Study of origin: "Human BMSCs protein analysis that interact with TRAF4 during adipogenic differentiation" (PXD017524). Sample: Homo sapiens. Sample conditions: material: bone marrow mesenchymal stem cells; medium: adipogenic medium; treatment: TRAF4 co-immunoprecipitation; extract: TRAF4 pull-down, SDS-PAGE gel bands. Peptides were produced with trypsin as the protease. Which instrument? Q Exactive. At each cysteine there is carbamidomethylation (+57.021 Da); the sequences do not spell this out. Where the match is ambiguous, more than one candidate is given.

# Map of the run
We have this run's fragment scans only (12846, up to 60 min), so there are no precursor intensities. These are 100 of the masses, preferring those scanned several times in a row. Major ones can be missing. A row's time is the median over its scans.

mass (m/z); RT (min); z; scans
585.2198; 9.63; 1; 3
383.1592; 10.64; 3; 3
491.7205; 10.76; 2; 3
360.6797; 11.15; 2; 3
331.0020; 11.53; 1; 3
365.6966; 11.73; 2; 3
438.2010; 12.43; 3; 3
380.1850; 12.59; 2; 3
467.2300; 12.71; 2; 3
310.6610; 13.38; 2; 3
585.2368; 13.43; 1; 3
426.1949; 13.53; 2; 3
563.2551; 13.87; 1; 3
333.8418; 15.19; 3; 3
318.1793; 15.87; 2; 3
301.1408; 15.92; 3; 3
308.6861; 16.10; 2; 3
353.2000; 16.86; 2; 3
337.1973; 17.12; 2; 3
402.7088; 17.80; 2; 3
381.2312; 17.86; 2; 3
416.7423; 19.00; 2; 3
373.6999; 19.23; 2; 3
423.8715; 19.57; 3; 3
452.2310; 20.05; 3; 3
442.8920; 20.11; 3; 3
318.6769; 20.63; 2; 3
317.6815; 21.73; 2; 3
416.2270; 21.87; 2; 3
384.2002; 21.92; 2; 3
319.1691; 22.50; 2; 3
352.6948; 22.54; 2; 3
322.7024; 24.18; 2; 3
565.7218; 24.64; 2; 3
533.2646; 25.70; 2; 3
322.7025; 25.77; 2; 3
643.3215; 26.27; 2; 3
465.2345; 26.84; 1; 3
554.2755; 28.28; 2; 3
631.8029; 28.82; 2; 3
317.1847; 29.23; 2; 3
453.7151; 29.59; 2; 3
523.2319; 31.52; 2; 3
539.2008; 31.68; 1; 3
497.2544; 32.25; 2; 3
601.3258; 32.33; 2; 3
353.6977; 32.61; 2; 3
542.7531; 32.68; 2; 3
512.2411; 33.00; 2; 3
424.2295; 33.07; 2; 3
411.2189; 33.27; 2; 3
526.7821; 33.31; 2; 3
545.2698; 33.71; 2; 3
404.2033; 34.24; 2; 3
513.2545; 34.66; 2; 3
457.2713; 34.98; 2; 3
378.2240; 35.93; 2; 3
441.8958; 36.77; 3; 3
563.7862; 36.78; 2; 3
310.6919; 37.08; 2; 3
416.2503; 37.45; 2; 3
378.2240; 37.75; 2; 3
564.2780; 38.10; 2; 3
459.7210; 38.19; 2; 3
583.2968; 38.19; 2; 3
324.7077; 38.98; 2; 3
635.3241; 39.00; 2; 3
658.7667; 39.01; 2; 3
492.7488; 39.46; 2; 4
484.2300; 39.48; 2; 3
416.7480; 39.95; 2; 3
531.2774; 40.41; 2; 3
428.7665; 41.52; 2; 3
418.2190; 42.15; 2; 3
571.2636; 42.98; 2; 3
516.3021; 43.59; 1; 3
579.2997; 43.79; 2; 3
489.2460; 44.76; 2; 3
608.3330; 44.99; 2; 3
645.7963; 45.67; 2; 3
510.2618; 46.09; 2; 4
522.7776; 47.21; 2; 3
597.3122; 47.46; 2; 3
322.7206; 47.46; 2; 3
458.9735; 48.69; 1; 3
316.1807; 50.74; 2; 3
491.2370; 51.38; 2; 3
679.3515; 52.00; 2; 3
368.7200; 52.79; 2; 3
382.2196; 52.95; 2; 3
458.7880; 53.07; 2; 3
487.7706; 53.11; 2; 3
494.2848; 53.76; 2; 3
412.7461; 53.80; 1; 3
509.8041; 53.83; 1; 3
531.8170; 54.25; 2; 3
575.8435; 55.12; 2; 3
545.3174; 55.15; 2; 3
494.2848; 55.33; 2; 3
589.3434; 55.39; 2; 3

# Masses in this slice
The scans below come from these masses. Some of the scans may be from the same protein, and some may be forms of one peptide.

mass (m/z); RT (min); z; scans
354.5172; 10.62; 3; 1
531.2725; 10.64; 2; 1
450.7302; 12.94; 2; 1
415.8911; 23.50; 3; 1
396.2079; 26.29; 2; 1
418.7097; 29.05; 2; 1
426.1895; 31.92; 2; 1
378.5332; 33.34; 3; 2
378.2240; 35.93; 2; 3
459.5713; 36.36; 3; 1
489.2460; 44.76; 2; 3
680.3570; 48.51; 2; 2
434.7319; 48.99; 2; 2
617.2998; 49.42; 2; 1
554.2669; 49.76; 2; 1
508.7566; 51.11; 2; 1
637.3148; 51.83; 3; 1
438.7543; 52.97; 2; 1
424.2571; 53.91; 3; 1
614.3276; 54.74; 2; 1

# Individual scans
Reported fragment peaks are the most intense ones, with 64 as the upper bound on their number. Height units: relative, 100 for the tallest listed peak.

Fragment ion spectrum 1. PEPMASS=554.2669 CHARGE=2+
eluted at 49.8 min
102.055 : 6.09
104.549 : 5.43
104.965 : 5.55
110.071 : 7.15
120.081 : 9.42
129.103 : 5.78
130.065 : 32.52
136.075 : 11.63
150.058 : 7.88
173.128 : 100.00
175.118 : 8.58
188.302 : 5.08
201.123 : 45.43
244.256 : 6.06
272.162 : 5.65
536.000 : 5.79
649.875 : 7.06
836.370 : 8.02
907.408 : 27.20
Best hit: SLAACVM(+15.99)PSR [35%]
Protein: Stalled ribosome sensor GCN1 (GCN1, Q92616), if the peptide is right
Annotation: 173.128 a2, 201.123 b2, 907.408 y8, 175.118 y1, 836.370 y7, 272.162 b3

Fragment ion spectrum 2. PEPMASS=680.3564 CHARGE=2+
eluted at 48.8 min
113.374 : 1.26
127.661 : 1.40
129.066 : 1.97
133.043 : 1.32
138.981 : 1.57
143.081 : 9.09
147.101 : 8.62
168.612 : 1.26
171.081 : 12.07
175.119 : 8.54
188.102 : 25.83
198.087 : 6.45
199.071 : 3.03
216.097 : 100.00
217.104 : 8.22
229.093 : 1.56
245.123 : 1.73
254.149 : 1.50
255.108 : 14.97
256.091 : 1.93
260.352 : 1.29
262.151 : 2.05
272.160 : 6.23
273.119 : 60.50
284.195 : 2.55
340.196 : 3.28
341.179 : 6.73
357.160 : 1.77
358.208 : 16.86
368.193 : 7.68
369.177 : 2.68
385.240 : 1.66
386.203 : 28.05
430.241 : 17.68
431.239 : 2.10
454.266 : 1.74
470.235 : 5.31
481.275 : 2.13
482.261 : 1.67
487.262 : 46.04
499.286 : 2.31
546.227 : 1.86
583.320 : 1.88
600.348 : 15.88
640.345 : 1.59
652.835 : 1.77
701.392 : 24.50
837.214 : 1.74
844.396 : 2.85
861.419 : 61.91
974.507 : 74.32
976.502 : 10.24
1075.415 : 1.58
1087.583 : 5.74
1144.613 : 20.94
Best hit: NTGIICTIGPASR [99%]
Protein: Pyruvate kinase PKM (PKM, P14618)
Annotation: 216.097 b2, 974.507 y9, 861.419 y8, 273.119 b3, 487.262 y5, 386.203 b4, 188.102 a2, 701.392 y7, 1144.613 y11, 430.241 y4, 358.208 a4, 600.348 y6, 255.108 b3-H2O, 175.119 y1, 217.104 b2 isotope, 368.193 b4-H2O, 198.087 b2-H2O, 272.160 int. TGI, 1087.583 y10, 470.235 y5-NH3, 199.071 b2-NH3, 844.396 y8-NH3, 369.177 b4-NH3, 284.195 int. GII, 499.286 b5, 481.275 b5-H2O, 262.151 y2, 256.091 b3-NH3, 583.320 y6-NH3, 245.123 a3, 482.261 b5-NH3, 254.149 int. TGI-H2O, 133.043 immonium C(cam)

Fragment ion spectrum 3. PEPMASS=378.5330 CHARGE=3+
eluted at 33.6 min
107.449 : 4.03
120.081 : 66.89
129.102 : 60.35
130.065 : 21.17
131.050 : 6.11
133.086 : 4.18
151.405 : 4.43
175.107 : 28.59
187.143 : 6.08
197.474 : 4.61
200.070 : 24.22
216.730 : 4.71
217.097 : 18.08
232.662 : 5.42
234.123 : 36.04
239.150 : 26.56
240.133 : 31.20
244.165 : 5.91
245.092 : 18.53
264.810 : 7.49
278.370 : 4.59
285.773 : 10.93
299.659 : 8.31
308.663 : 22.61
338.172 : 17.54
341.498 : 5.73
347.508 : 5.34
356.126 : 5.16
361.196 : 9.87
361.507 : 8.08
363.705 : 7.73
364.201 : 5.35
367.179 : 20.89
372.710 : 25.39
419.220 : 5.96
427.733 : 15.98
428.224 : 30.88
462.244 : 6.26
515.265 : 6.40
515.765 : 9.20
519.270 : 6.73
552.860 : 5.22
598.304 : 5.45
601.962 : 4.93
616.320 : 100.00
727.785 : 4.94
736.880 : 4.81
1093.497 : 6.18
Best hit: NFQKPGTWR [99%]
Protein: TNF receptor-associated factor 4 (TRAF4, Q9BUZ4)
Annotation: 616.320 y5, 120.081 immonium F, 234.123 a2, 428.224 y7-NH3²⁺, 372.710 y6²⁺, 308.663 y5²⁺, 245.092 b2-NH3, 427.733 y7-H2O²⁺, 361.196 y2, 299.659 y5-H2O²⁺, 363.705 y6-H2O²⁺, 519.270 y4, 462.244 y3, 598.304 b5-NH3, 364.201 y6-NH3²⁺

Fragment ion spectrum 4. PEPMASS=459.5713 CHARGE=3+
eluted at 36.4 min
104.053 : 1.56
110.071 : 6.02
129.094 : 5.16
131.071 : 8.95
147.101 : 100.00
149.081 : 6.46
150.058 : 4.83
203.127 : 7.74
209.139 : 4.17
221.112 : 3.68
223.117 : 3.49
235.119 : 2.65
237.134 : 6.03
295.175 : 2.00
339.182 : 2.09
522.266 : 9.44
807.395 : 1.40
Best hit: HVEESVKPHLAM [70%]
Protein: TNF receptor-associated factor 4 (TRAF4, Q9BUZ4), if the peptide is right
Annotation: 522.266 b9²⁺, 237.134 b2, 110.071 immonium H, 150.058 y1, 209.139 a2, 104.053 immonium M

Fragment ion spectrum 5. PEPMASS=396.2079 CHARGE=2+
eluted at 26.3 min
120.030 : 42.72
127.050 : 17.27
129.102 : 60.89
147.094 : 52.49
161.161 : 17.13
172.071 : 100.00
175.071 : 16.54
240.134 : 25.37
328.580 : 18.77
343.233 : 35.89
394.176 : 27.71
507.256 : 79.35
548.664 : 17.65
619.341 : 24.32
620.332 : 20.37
Best hit: GNILSCK [95%]
Protein: Polyadenylate-binding protein 1 (PABPC1, P11940) (or a close relative)
Annotation: 172.071 b2, 507.256 y4, 129.102 y1-H2O, 394.176 y3, 620.332 y5

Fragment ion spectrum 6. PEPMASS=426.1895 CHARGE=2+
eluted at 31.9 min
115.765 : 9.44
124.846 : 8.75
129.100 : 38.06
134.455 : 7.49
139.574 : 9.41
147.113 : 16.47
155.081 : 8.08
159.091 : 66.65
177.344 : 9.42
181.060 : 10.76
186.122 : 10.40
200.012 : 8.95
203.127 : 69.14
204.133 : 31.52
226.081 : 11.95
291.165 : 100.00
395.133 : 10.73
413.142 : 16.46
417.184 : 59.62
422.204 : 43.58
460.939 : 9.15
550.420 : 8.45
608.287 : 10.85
Best hit: QDWMSGK [99%]
Annotation: 291.165 y3, 159.091 immonium W, 417.184 precursor-H2O²⁺, 422.204 y4, 129.100 y1-H2O, 204.133 y2, 147.113 y1, 413.142 b3-NH3, 226.081 b2-H2O, 608.287 y5, 186.122 y2-H2O

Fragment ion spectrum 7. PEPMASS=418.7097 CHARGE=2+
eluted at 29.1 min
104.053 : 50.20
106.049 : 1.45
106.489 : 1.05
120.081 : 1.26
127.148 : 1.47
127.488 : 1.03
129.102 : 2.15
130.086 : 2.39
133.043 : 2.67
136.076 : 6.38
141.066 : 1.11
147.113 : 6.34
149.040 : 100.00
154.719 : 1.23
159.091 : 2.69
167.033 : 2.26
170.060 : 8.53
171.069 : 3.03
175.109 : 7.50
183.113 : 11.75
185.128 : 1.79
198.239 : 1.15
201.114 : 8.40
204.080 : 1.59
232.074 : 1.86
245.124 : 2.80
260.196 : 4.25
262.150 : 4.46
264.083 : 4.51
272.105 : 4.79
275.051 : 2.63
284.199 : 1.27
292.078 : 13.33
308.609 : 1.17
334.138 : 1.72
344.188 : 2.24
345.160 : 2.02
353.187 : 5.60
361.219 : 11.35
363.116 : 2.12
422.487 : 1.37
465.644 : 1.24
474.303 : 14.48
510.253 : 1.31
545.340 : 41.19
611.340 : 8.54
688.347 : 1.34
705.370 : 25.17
Best hit: MCALVSR [99%]
Protein: TNF receptor-associated factor 4 (TRAF4, Q9BUZ4)
Annotation: 104.053 immonium M, 545.340 y5, 705.370 y6, 474.303 y4, 292.078 b2, 361.219 y3, 353.187 y6²⁺, 264.083 a2, 262.150 y2, 245.124 y2-NH3, 133.043 immonium C(cam), 344.188 y3-NH3, 363.116 b3, 345.160 int. CAL, 232.074 int. CA, 185.128 int. AL, 204.080 int. CA-CO, 688.347 y6-NH3, 284.199 int. ALV

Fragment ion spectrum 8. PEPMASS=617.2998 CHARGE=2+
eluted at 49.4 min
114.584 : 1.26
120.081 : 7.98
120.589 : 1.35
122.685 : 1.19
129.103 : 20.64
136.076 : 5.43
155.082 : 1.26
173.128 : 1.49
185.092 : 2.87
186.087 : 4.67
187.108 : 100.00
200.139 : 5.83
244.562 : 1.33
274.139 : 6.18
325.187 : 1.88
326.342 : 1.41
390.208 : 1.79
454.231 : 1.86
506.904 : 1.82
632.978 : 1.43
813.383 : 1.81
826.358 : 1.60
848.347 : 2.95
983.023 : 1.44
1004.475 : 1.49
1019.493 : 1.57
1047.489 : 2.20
Best hit: AKPNLECFSPA [55%]
Protein: TNF receptor-associated factor 4 (TRAF4, Q9BUZ4), if the peptide is right
Annotation: 187.108 y2, 120.081 immonium F, 274.139 y3, 200.139 b2, 185.092 int. SP, 1047.489 b9, 325.187 int. PNL, 454.231 int. PNLE, 813.383 b7, 1019.493 a9

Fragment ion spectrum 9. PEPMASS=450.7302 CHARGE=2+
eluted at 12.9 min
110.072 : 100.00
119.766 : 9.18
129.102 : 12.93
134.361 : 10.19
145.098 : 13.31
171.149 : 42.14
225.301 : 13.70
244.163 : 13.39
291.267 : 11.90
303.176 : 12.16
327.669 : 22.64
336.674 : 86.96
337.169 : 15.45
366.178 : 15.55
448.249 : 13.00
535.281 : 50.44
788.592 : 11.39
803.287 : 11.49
Best hit: DIHSSVSR [90%]
Protein: E3 ubiquitin-protein transferase RMND5A (RMND5A, Q9H871) (or a close relative)
Annotation: 110.072 immonium H, 336.674 y6²⁺, 535.281 y5, 327.669 y6-H2O²⁺, 366.178 b3, 448.249 y4

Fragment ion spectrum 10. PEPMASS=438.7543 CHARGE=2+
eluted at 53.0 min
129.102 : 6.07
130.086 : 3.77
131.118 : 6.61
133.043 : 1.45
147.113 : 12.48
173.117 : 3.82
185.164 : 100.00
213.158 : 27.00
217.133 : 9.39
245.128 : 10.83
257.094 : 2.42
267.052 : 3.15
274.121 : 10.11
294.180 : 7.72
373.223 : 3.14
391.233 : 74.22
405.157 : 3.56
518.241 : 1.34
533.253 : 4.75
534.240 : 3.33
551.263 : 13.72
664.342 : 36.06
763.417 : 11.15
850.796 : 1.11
Best hit: LVLCPFK [99%]
Protein: TNF receptor-associated factor 4 (TRAF4, Q9BUZ4)
Annotation: 185.164 a2, 391.233 y3, 664.342 y5, 213.158 b2, 551.263 y4, 147.113 y1, 763.417 y6, 245.128 int. PF, 274.121 int. LC, 217.133 int. PF-CO, 294.180 y2, 129.102 y1-H2O, 533.253 y4-H2O, 130.086 y1-NH3, 405.157 int. CPF, 534.240 y4-NH3, 373.223 y3-H2O, 133.043 immonium C(cam), 518.241 int. LCPF

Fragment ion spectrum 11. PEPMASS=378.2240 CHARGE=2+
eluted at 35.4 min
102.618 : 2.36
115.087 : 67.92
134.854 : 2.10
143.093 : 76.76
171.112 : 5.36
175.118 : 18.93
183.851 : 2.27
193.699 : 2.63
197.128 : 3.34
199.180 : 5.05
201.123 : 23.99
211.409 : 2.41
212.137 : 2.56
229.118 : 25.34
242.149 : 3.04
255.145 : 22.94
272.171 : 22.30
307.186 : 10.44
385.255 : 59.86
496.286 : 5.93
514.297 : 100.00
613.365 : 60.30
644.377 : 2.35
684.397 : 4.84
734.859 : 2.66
Best hit: AAVELPR [99%]
Protein: TNF receptor-associated factor 4 (TRAF4, Q9BUZ4)
Annotation: 514.297 y4, 115.087 a2, 613.365 y5, 385.255 y3, 229.118 int. VE, 201.123 int. VE-CO, 255.145 y2-NH3, 272.171 y2, 175.118 y1, 307.186 y5²⁺, 496.286 y4-H2O, 171.112 int. AV, 684.397 y6, 242.149 b3

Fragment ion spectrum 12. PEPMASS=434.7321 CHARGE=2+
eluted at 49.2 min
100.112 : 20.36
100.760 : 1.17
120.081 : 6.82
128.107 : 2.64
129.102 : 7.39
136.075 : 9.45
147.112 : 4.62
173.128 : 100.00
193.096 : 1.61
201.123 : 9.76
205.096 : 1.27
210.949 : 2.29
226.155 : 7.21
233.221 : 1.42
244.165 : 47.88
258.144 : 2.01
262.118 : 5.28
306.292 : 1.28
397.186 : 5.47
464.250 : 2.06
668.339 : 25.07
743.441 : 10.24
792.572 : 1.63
Best hit: SLGFGYPK [99%]
Protein: TNF receptor-associated factor 4 (TRAF4, Q9BUZ4)
Annotation: 173.128 a2, 244.165 y2, 668.339 y6, 201.123 b2, 136.075 immonium Y, 129.102 y1-H2O, 226.155 y2-H2O, 120.081 immonium F, 262.118 int. GFG, 147.112 y1, 464.250 y4, 258.144 b3, 205.096 int. GF

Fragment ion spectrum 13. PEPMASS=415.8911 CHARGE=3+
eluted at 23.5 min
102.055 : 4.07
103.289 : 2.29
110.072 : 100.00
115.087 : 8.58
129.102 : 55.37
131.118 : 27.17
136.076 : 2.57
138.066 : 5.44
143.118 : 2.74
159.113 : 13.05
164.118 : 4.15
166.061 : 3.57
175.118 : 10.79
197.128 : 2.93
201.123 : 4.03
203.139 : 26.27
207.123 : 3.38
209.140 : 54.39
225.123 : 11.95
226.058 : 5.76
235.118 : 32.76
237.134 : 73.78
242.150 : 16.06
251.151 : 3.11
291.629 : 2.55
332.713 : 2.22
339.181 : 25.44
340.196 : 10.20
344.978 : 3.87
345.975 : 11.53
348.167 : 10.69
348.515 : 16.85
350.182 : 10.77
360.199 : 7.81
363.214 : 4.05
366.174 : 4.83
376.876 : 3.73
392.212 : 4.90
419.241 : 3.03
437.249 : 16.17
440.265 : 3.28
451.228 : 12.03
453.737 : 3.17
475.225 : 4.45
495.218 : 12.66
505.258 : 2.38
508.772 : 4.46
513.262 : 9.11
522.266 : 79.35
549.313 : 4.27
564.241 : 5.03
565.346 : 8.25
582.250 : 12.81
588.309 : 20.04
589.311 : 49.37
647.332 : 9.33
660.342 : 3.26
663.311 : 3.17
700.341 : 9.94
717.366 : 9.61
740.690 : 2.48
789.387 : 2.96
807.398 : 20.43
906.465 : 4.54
Best hit: HVEESVKPHLA [99%]
Protein: TNF receptor-associated factor 4 (TRAF4, Q9BUZ4)
Annotation: 110.072 immonium H, 522.266 b9²⁺, 237.134 b2, 209.140 a2, 235.118 int. PH, 203.139 y2, 437.249 y4, 582.250 b5, 495.218 b4, 348.167 b3-H2O, 340.196 y3, 513.262 b9-H2O²⁺, 565.346 y5, 564.241 b5-H2O, 366.174 b3, 906.465 b8, 102.055 immonium E, 363.214 int. KPH, 207.123 int. PH-CO, 453.737 b8²⁺, 663.311 b6-H2O, 251.151 int. HL, 419.241 y4-H2O, 291.629 b5²⁺, 332.713 y6²⁺

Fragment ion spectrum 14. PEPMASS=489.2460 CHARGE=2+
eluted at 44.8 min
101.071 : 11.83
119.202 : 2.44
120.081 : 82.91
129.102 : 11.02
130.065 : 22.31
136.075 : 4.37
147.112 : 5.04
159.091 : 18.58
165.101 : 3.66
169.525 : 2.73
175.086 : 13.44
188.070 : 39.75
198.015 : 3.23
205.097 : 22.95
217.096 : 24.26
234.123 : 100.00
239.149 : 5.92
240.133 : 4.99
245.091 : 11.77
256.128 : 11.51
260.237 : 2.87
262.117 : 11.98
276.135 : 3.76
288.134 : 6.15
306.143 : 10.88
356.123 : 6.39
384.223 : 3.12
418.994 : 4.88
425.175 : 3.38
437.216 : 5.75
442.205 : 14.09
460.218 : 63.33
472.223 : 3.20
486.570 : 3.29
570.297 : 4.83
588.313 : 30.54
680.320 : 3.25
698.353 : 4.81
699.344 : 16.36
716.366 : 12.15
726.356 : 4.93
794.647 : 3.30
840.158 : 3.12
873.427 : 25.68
Against scan 3, the neutral mass is about 156.10 Da lighter. Shifted by that mass: scan 3's y2 to 205.097 (y1 here), y3 to 306.143 (y2 here), y5 to 460.218 (y4 here).
Best hit: NFQKPGTW [99%]
Protein: TNF receptor-associated factor 4 (TRAF4, Q9BUZ4)
Annotation: 234.123 a2, 120.081 immonium F, 460.218 y4, 588.313 y5, 205.097 y1, 159.091 immonium W, 699.344 y6-NH3, 442.205 y4-H2O, 716.366 y6, 262.117 b2, 101.071 immonium Q, 245.091 b2-NH3, 256.128 int. PGT, 306.143 y2, 288.134 y2-H2O, 570.297 y5-H2O, 698.353 y6-H2O, 276.135 int. FQ, 384.223 int. KPGT

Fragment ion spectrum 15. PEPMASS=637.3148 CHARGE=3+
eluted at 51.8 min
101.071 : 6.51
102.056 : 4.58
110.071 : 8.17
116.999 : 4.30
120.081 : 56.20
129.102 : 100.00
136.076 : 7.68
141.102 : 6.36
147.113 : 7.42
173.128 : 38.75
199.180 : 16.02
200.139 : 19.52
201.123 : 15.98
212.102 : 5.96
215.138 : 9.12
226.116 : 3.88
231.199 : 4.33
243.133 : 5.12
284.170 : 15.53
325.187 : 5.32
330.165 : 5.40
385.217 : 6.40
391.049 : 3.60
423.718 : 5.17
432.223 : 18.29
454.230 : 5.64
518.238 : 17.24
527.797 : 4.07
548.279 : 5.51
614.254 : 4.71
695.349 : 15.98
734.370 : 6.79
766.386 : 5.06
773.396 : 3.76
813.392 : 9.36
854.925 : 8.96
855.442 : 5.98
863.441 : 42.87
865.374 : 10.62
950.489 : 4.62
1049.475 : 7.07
Best hit: AKPNLECFSPAFYTHK [99%]
Protein: TNF receptor-associated factor 4 (TRAF4, Q9BUZ4)
Annotation: 129.102 y1-H2O, 120.081 immonium F, 863.441 y7, 200.139 b2, 432.223 y7²⁺, 695.349 y5, 284.170 y2, 813.392 b7, 215.138 int. LE-CO, 110.071 immonium H, 136.076 immonium Y, 147.113 y1, 385.217 y3, 212.102 int. PN, 454.230 int. PNLE, 548.279 y4, 325.187 int. PNL, 243.133 int. LE, 766.386 y6, 614.254 int. PNLEC, 102.056 immonium E

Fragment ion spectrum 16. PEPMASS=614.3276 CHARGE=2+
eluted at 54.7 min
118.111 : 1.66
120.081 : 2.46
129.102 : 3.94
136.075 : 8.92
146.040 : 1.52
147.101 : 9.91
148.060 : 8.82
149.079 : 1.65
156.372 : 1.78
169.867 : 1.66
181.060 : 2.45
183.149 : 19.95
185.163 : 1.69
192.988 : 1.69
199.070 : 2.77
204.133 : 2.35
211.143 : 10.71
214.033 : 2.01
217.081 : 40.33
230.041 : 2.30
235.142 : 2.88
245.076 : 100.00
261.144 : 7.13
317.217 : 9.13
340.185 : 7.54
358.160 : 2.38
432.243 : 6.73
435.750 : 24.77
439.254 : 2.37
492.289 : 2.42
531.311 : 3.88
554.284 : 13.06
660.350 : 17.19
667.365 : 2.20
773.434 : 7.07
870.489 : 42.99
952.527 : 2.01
Best hit: DELPIEVDLGK [99%]
Protein: E3 ubiquitin-protein transferase RMND5A (RMND5A, Q9H871)
Annotation: 245.076 b2, 870.489 y8, 217.081 a2, 435.750 y8²⁺, 183.149 int. LP-CO, 660.350 y6, 211.143 int. LP, 317.217 y3, 340.185 int. ELP, 773.434 y7, 432.243 y4, 129.102 y1-H2O, 531.311 y5, 492.289 y9²⁺, 358.160 b3, 439.254 int. PIEV, 204.133 y2, 667.365 int. PIEVDL

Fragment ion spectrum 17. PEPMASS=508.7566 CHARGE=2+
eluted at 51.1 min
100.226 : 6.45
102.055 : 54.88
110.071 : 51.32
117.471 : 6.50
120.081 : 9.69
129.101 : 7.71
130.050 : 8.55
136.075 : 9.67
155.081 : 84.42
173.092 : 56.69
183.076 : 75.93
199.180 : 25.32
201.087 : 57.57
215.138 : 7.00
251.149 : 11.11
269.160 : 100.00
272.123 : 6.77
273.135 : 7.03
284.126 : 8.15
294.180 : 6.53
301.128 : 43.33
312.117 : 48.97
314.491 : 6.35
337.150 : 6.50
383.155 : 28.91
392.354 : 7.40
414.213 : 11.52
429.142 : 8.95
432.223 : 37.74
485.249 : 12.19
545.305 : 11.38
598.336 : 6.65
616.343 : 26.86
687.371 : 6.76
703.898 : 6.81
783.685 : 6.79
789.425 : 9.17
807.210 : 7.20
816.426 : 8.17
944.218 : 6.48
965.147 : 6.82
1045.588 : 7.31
Best hit: EAEAAIYHL [99%]
Protein: Pyruvate kinase PKM (PKM, P14618)
Annotation: 269.160 y2, 183.076 b2-H2O, 201.087 b2, 173.092 a2, 102.055 a1, 110.071 immonium H, 312.117 b3-H2O, 301.128 int. YH, 432.223 y3, 383.155 b4-H2O, 616.343 y5, 485.249 int. AIYH, 414.213 y3-H2O, 545.305 y4, 251.149 y2-H2O, 136.075 immonium Y, 816.426 y7, 273.135 int. YH-CO, 272.123 int. AEA

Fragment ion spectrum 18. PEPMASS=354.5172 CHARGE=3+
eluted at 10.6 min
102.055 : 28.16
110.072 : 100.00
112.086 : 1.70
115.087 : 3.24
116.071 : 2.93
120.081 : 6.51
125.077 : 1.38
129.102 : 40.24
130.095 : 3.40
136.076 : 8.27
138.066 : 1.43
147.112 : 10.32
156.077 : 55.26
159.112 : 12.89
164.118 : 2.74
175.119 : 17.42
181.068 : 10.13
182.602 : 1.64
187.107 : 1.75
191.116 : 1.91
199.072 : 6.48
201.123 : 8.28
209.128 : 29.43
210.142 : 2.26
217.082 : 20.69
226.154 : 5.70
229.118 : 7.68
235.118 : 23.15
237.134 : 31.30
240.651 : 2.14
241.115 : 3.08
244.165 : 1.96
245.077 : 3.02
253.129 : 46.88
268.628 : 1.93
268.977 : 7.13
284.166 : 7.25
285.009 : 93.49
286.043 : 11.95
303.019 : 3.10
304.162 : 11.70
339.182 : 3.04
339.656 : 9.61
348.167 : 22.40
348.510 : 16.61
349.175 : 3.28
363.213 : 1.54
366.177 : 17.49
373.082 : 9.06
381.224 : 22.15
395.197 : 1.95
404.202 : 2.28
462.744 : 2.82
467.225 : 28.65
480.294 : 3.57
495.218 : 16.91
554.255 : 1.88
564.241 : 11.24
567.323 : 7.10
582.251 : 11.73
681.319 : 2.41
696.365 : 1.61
Against scan 13, the neutral mass is about 184.12 Da lighter. Recurring here: scan 13's b2, b3, b4 and b5. Moved by the same mass, divided by the ion's charge: scan 13's y3 to 156.077 (y1 here), y4 to 253.129 (y2 here), y5 to 381.224 (y3 here), y6²⁺ to 240.651 (y4²⁺ here).
Best hit: HVEESVKPH [99%]
Protein: TNF receptor-associated factor 4 (TRAF4, Q9BUZ4)
Annotation: 110.072 immonium H, 156.077 y1, 253.129 y2, 237.134 b2, 467.225 a4, 102.055 immonium E, 235.118 y2-H2O, 348.167 b3-H2O, 381.224 y3, 217.082 int. ES, 366.177 b3, 495.218 b4, 348.510 precursor-H2O³⁺, 159.112 int. SV-CO, 582.251 b5, 564.241 b5-H2O, 201.123 int. VE-CO, 229.118 int. VE, 284.166 y5²⁺, 567.323 y5, 199.072 int. ES-H2O, 226.154 int. KP, 480.294 y4, 462.744 y8²⁺, 681.319 b6, 404.202 y7-H2O²⁺, 240.651 y4²⁺, 191.116 y3²⁺, 554.255 a5, 187.107 int. SV, 182.602 y3-NH3²⁺, 696.365 y6, 363.213 y3-H2O, 138.066 y1-H2O

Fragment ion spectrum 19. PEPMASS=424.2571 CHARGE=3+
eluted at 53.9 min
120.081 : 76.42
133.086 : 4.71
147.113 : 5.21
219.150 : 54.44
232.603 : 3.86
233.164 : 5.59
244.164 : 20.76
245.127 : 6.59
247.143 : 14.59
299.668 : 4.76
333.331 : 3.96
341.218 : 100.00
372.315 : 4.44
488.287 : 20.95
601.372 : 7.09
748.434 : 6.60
Best hit: NILM(+15.99)SKVKPPK [90%]
Protein: Stalled ribosome sensor GCN1 (GCN1, Q92616)
Annotation: 341.218 b3, 244.164 y2, 147.113 y1

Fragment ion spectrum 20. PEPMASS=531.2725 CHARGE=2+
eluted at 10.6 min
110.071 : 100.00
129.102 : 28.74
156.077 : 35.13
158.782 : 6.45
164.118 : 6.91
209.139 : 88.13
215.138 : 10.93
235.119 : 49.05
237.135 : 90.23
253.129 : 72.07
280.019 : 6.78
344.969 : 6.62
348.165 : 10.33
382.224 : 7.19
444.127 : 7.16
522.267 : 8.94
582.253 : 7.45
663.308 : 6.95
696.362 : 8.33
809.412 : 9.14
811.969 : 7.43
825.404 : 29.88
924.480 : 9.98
The same neutral mass as scan 18, at another charge and at about the same time. Shared peaks include scan 18's b2, b5, y1, y2 and y6.
Best hit: HVEESVKPH [99%]
Protein: TNF receptor-associated factor 4 (TRAF4, Q9BUZ4)
Annotation: 110.071 immonium H, 237.135 b2, 209.139 a2, 253.129 y2, 235.119 y2-H2O, 156.077 y1, 825.404 y7, 348.165 b3-H2O, 924.480 y8, 809.412 b7, 522.267 precursor-H2O²⁺, 696.362 y6, 582.253 b5, 663.308 b6-H2O

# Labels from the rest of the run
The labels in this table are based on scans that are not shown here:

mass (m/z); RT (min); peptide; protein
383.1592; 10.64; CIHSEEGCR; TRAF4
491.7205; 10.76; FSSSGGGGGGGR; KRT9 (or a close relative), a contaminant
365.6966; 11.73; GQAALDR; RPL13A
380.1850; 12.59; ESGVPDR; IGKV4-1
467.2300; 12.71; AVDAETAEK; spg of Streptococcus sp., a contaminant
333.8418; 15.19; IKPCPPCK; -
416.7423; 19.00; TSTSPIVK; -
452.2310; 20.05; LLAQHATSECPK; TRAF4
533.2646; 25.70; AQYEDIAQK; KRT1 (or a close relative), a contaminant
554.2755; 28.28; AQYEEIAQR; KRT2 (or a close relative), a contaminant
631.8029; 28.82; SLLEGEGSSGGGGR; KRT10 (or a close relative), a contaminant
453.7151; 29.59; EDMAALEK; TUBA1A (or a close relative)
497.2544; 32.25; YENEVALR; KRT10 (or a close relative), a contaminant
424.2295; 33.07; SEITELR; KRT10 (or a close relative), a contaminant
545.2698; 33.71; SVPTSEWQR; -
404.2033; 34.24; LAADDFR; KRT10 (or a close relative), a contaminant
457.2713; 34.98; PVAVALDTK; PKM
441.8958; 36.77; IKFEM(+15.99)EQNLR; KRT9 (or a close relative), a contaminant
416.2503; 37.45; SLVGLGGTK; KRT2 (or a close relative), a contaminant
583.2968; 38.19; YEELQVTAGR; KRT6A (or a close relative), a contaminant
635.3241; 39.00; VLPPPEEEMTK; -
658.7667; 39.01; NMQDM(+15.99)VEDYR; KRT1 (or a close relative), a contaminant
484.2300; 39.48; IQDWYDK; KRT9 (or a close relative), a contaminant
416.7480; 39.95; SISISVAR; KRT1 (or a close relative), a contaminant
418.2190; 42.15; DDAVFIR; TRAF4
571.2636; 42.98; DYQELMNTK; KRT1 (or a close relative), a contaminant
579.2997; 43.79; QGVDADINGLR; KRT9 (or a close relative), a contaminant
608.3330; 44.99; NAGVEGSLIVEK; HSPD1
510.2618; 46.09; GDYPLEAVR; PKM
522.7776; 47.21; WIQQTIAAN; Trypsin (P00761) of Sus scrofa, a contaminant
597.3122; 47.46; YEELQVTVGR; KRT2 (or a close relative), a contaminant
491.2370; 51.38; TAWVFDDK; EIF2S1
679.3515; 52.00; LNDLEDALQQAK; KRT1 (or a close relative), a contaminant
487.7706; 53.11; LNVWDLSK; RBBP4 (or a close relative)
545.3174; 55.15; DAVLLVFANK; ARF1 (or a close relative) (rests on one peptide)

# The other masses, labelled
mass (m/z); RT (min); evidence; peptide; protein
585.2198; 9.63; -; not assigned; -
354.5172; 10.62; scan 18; HVEESVKPH; TRAF4
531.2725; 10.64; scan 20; HVEESVKPH; TRAF4
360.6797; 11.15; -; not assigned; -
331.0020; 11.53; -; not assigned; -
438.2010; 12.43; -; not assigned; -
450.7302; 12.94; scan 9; DIHSSVSR; RMND5A (or a close relative)
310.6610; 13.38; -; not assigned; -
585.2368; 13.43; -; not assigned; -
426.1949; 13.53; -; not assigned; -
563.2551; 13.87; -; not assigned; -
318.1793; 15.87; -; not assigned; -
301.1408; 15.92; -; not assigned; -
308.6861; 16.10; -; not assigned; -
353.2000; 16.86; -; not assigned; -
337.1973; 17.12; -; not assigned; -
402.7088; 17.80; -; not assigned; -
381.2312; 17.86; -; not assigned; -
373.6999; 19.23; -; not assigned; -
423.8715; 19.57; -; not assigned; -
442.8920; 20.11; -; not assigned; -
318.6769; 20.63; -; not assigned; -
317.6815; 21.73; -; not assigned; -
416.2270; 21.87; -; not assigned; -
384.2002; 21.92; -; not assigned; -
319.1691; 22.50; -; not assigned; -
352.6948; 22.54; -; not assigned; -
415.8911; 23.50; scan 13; HVEESVKPHLA; TRAF4
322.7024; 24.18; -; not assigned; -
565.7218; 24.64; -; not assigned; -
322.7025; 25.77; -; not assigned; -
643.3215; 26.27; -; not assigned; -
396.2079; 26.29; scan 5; GNILSCK; PABPC1 (or a close relative)
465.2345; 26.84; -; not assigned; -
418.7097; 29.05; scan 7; MCALVSR; TRAF4
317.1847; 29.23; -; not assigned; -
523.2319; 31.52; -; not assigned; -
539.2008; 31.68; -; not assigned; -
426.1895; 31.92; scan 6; QDWMSGK; -
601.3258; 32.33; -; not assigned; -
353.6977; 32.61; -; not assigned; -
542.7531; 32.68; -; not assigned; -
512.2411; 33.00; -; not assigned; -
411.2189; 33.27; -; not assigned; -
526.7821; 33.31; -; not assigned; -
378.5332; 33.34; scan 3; NFQKPGTWR; TRAF4
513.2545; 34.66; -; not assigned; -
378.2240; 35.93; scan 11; AAVELPR; TRAF4
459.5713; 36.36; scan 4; HVEESVKPHLAM (uncertain); TRAF4, if the peptide is right
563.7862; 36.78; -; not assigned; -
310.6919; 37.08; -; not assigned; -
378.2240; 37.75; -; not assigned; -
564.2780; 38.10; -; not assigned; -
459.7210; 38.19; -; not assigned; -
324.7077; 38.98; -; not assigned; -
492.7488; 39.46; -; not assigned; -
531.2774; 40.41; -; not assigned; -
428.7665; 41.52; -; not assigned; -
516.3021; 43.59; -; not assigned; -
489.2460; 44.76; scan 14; NFQKPGTW; TRAF4
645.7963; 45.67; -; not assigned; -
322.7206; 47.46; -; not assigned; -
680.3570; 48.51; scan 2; NTGIICTIGPASR; PKM
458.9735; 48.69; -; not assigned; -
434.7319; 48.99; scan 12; SLGFGYPK; TRAF4
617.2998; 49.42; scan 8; AKPNLECFSPA (uncertain); TRAF4, if the peptide is right
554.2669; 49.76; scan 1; SLAACVM(+15.99)PSR (only a guess); GCN1, if the peptide is right
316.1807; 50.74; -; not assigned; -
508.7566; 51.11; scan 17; EAEAAIYHL; PKM
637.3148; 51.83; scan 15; AKPNLECFSPAFYTHK; TRAF4
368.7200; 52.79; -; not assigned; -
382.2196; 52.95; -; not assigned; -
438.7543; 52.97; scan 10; LVLCPFK; TRAF4
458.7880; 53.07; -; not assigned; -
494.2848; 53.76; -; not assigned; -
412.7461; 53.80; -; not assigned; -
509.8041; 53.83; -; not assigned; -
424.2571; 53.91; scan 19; NILM(+15.99)SKVKPPK; GCN1
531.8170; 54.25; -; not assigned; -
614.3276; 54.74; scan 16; DELPIEVDLGK; RMND5A
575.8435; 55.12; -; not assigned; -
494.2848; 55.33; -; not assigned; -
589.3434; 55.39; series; probably a PEG-type polymer or detergent, one of a series with steps of C2H4O; -

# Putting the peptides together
- Scans 2 and 17: 2 peptides of Pyruvate kinase PKM (PKM, P14618). These scans cover residues 44-56 and 384-392 of its 531 residues.
- Scans 3, 7, 10, 11, 12, 13, 14, 15, 18 and 20: 9 peptides of TNF receptor-associated factor 4 (TRAF4, Q9BUZ4). These scans cover residues 247-253, 269-279, 281-287, 326-341, 416-424, 431-438 and 460-466 of its 470 residues. Scans 4 and 8 may belong here too.
- Scans 9 and 16: 2 peptides of E3 ubiquitin-protein transferase RMND5A (RMND5A, Q9H871). These scans cover residues 81-88 and 316-326 of its 391 residues. 1 of the peptides could also come from a close relative.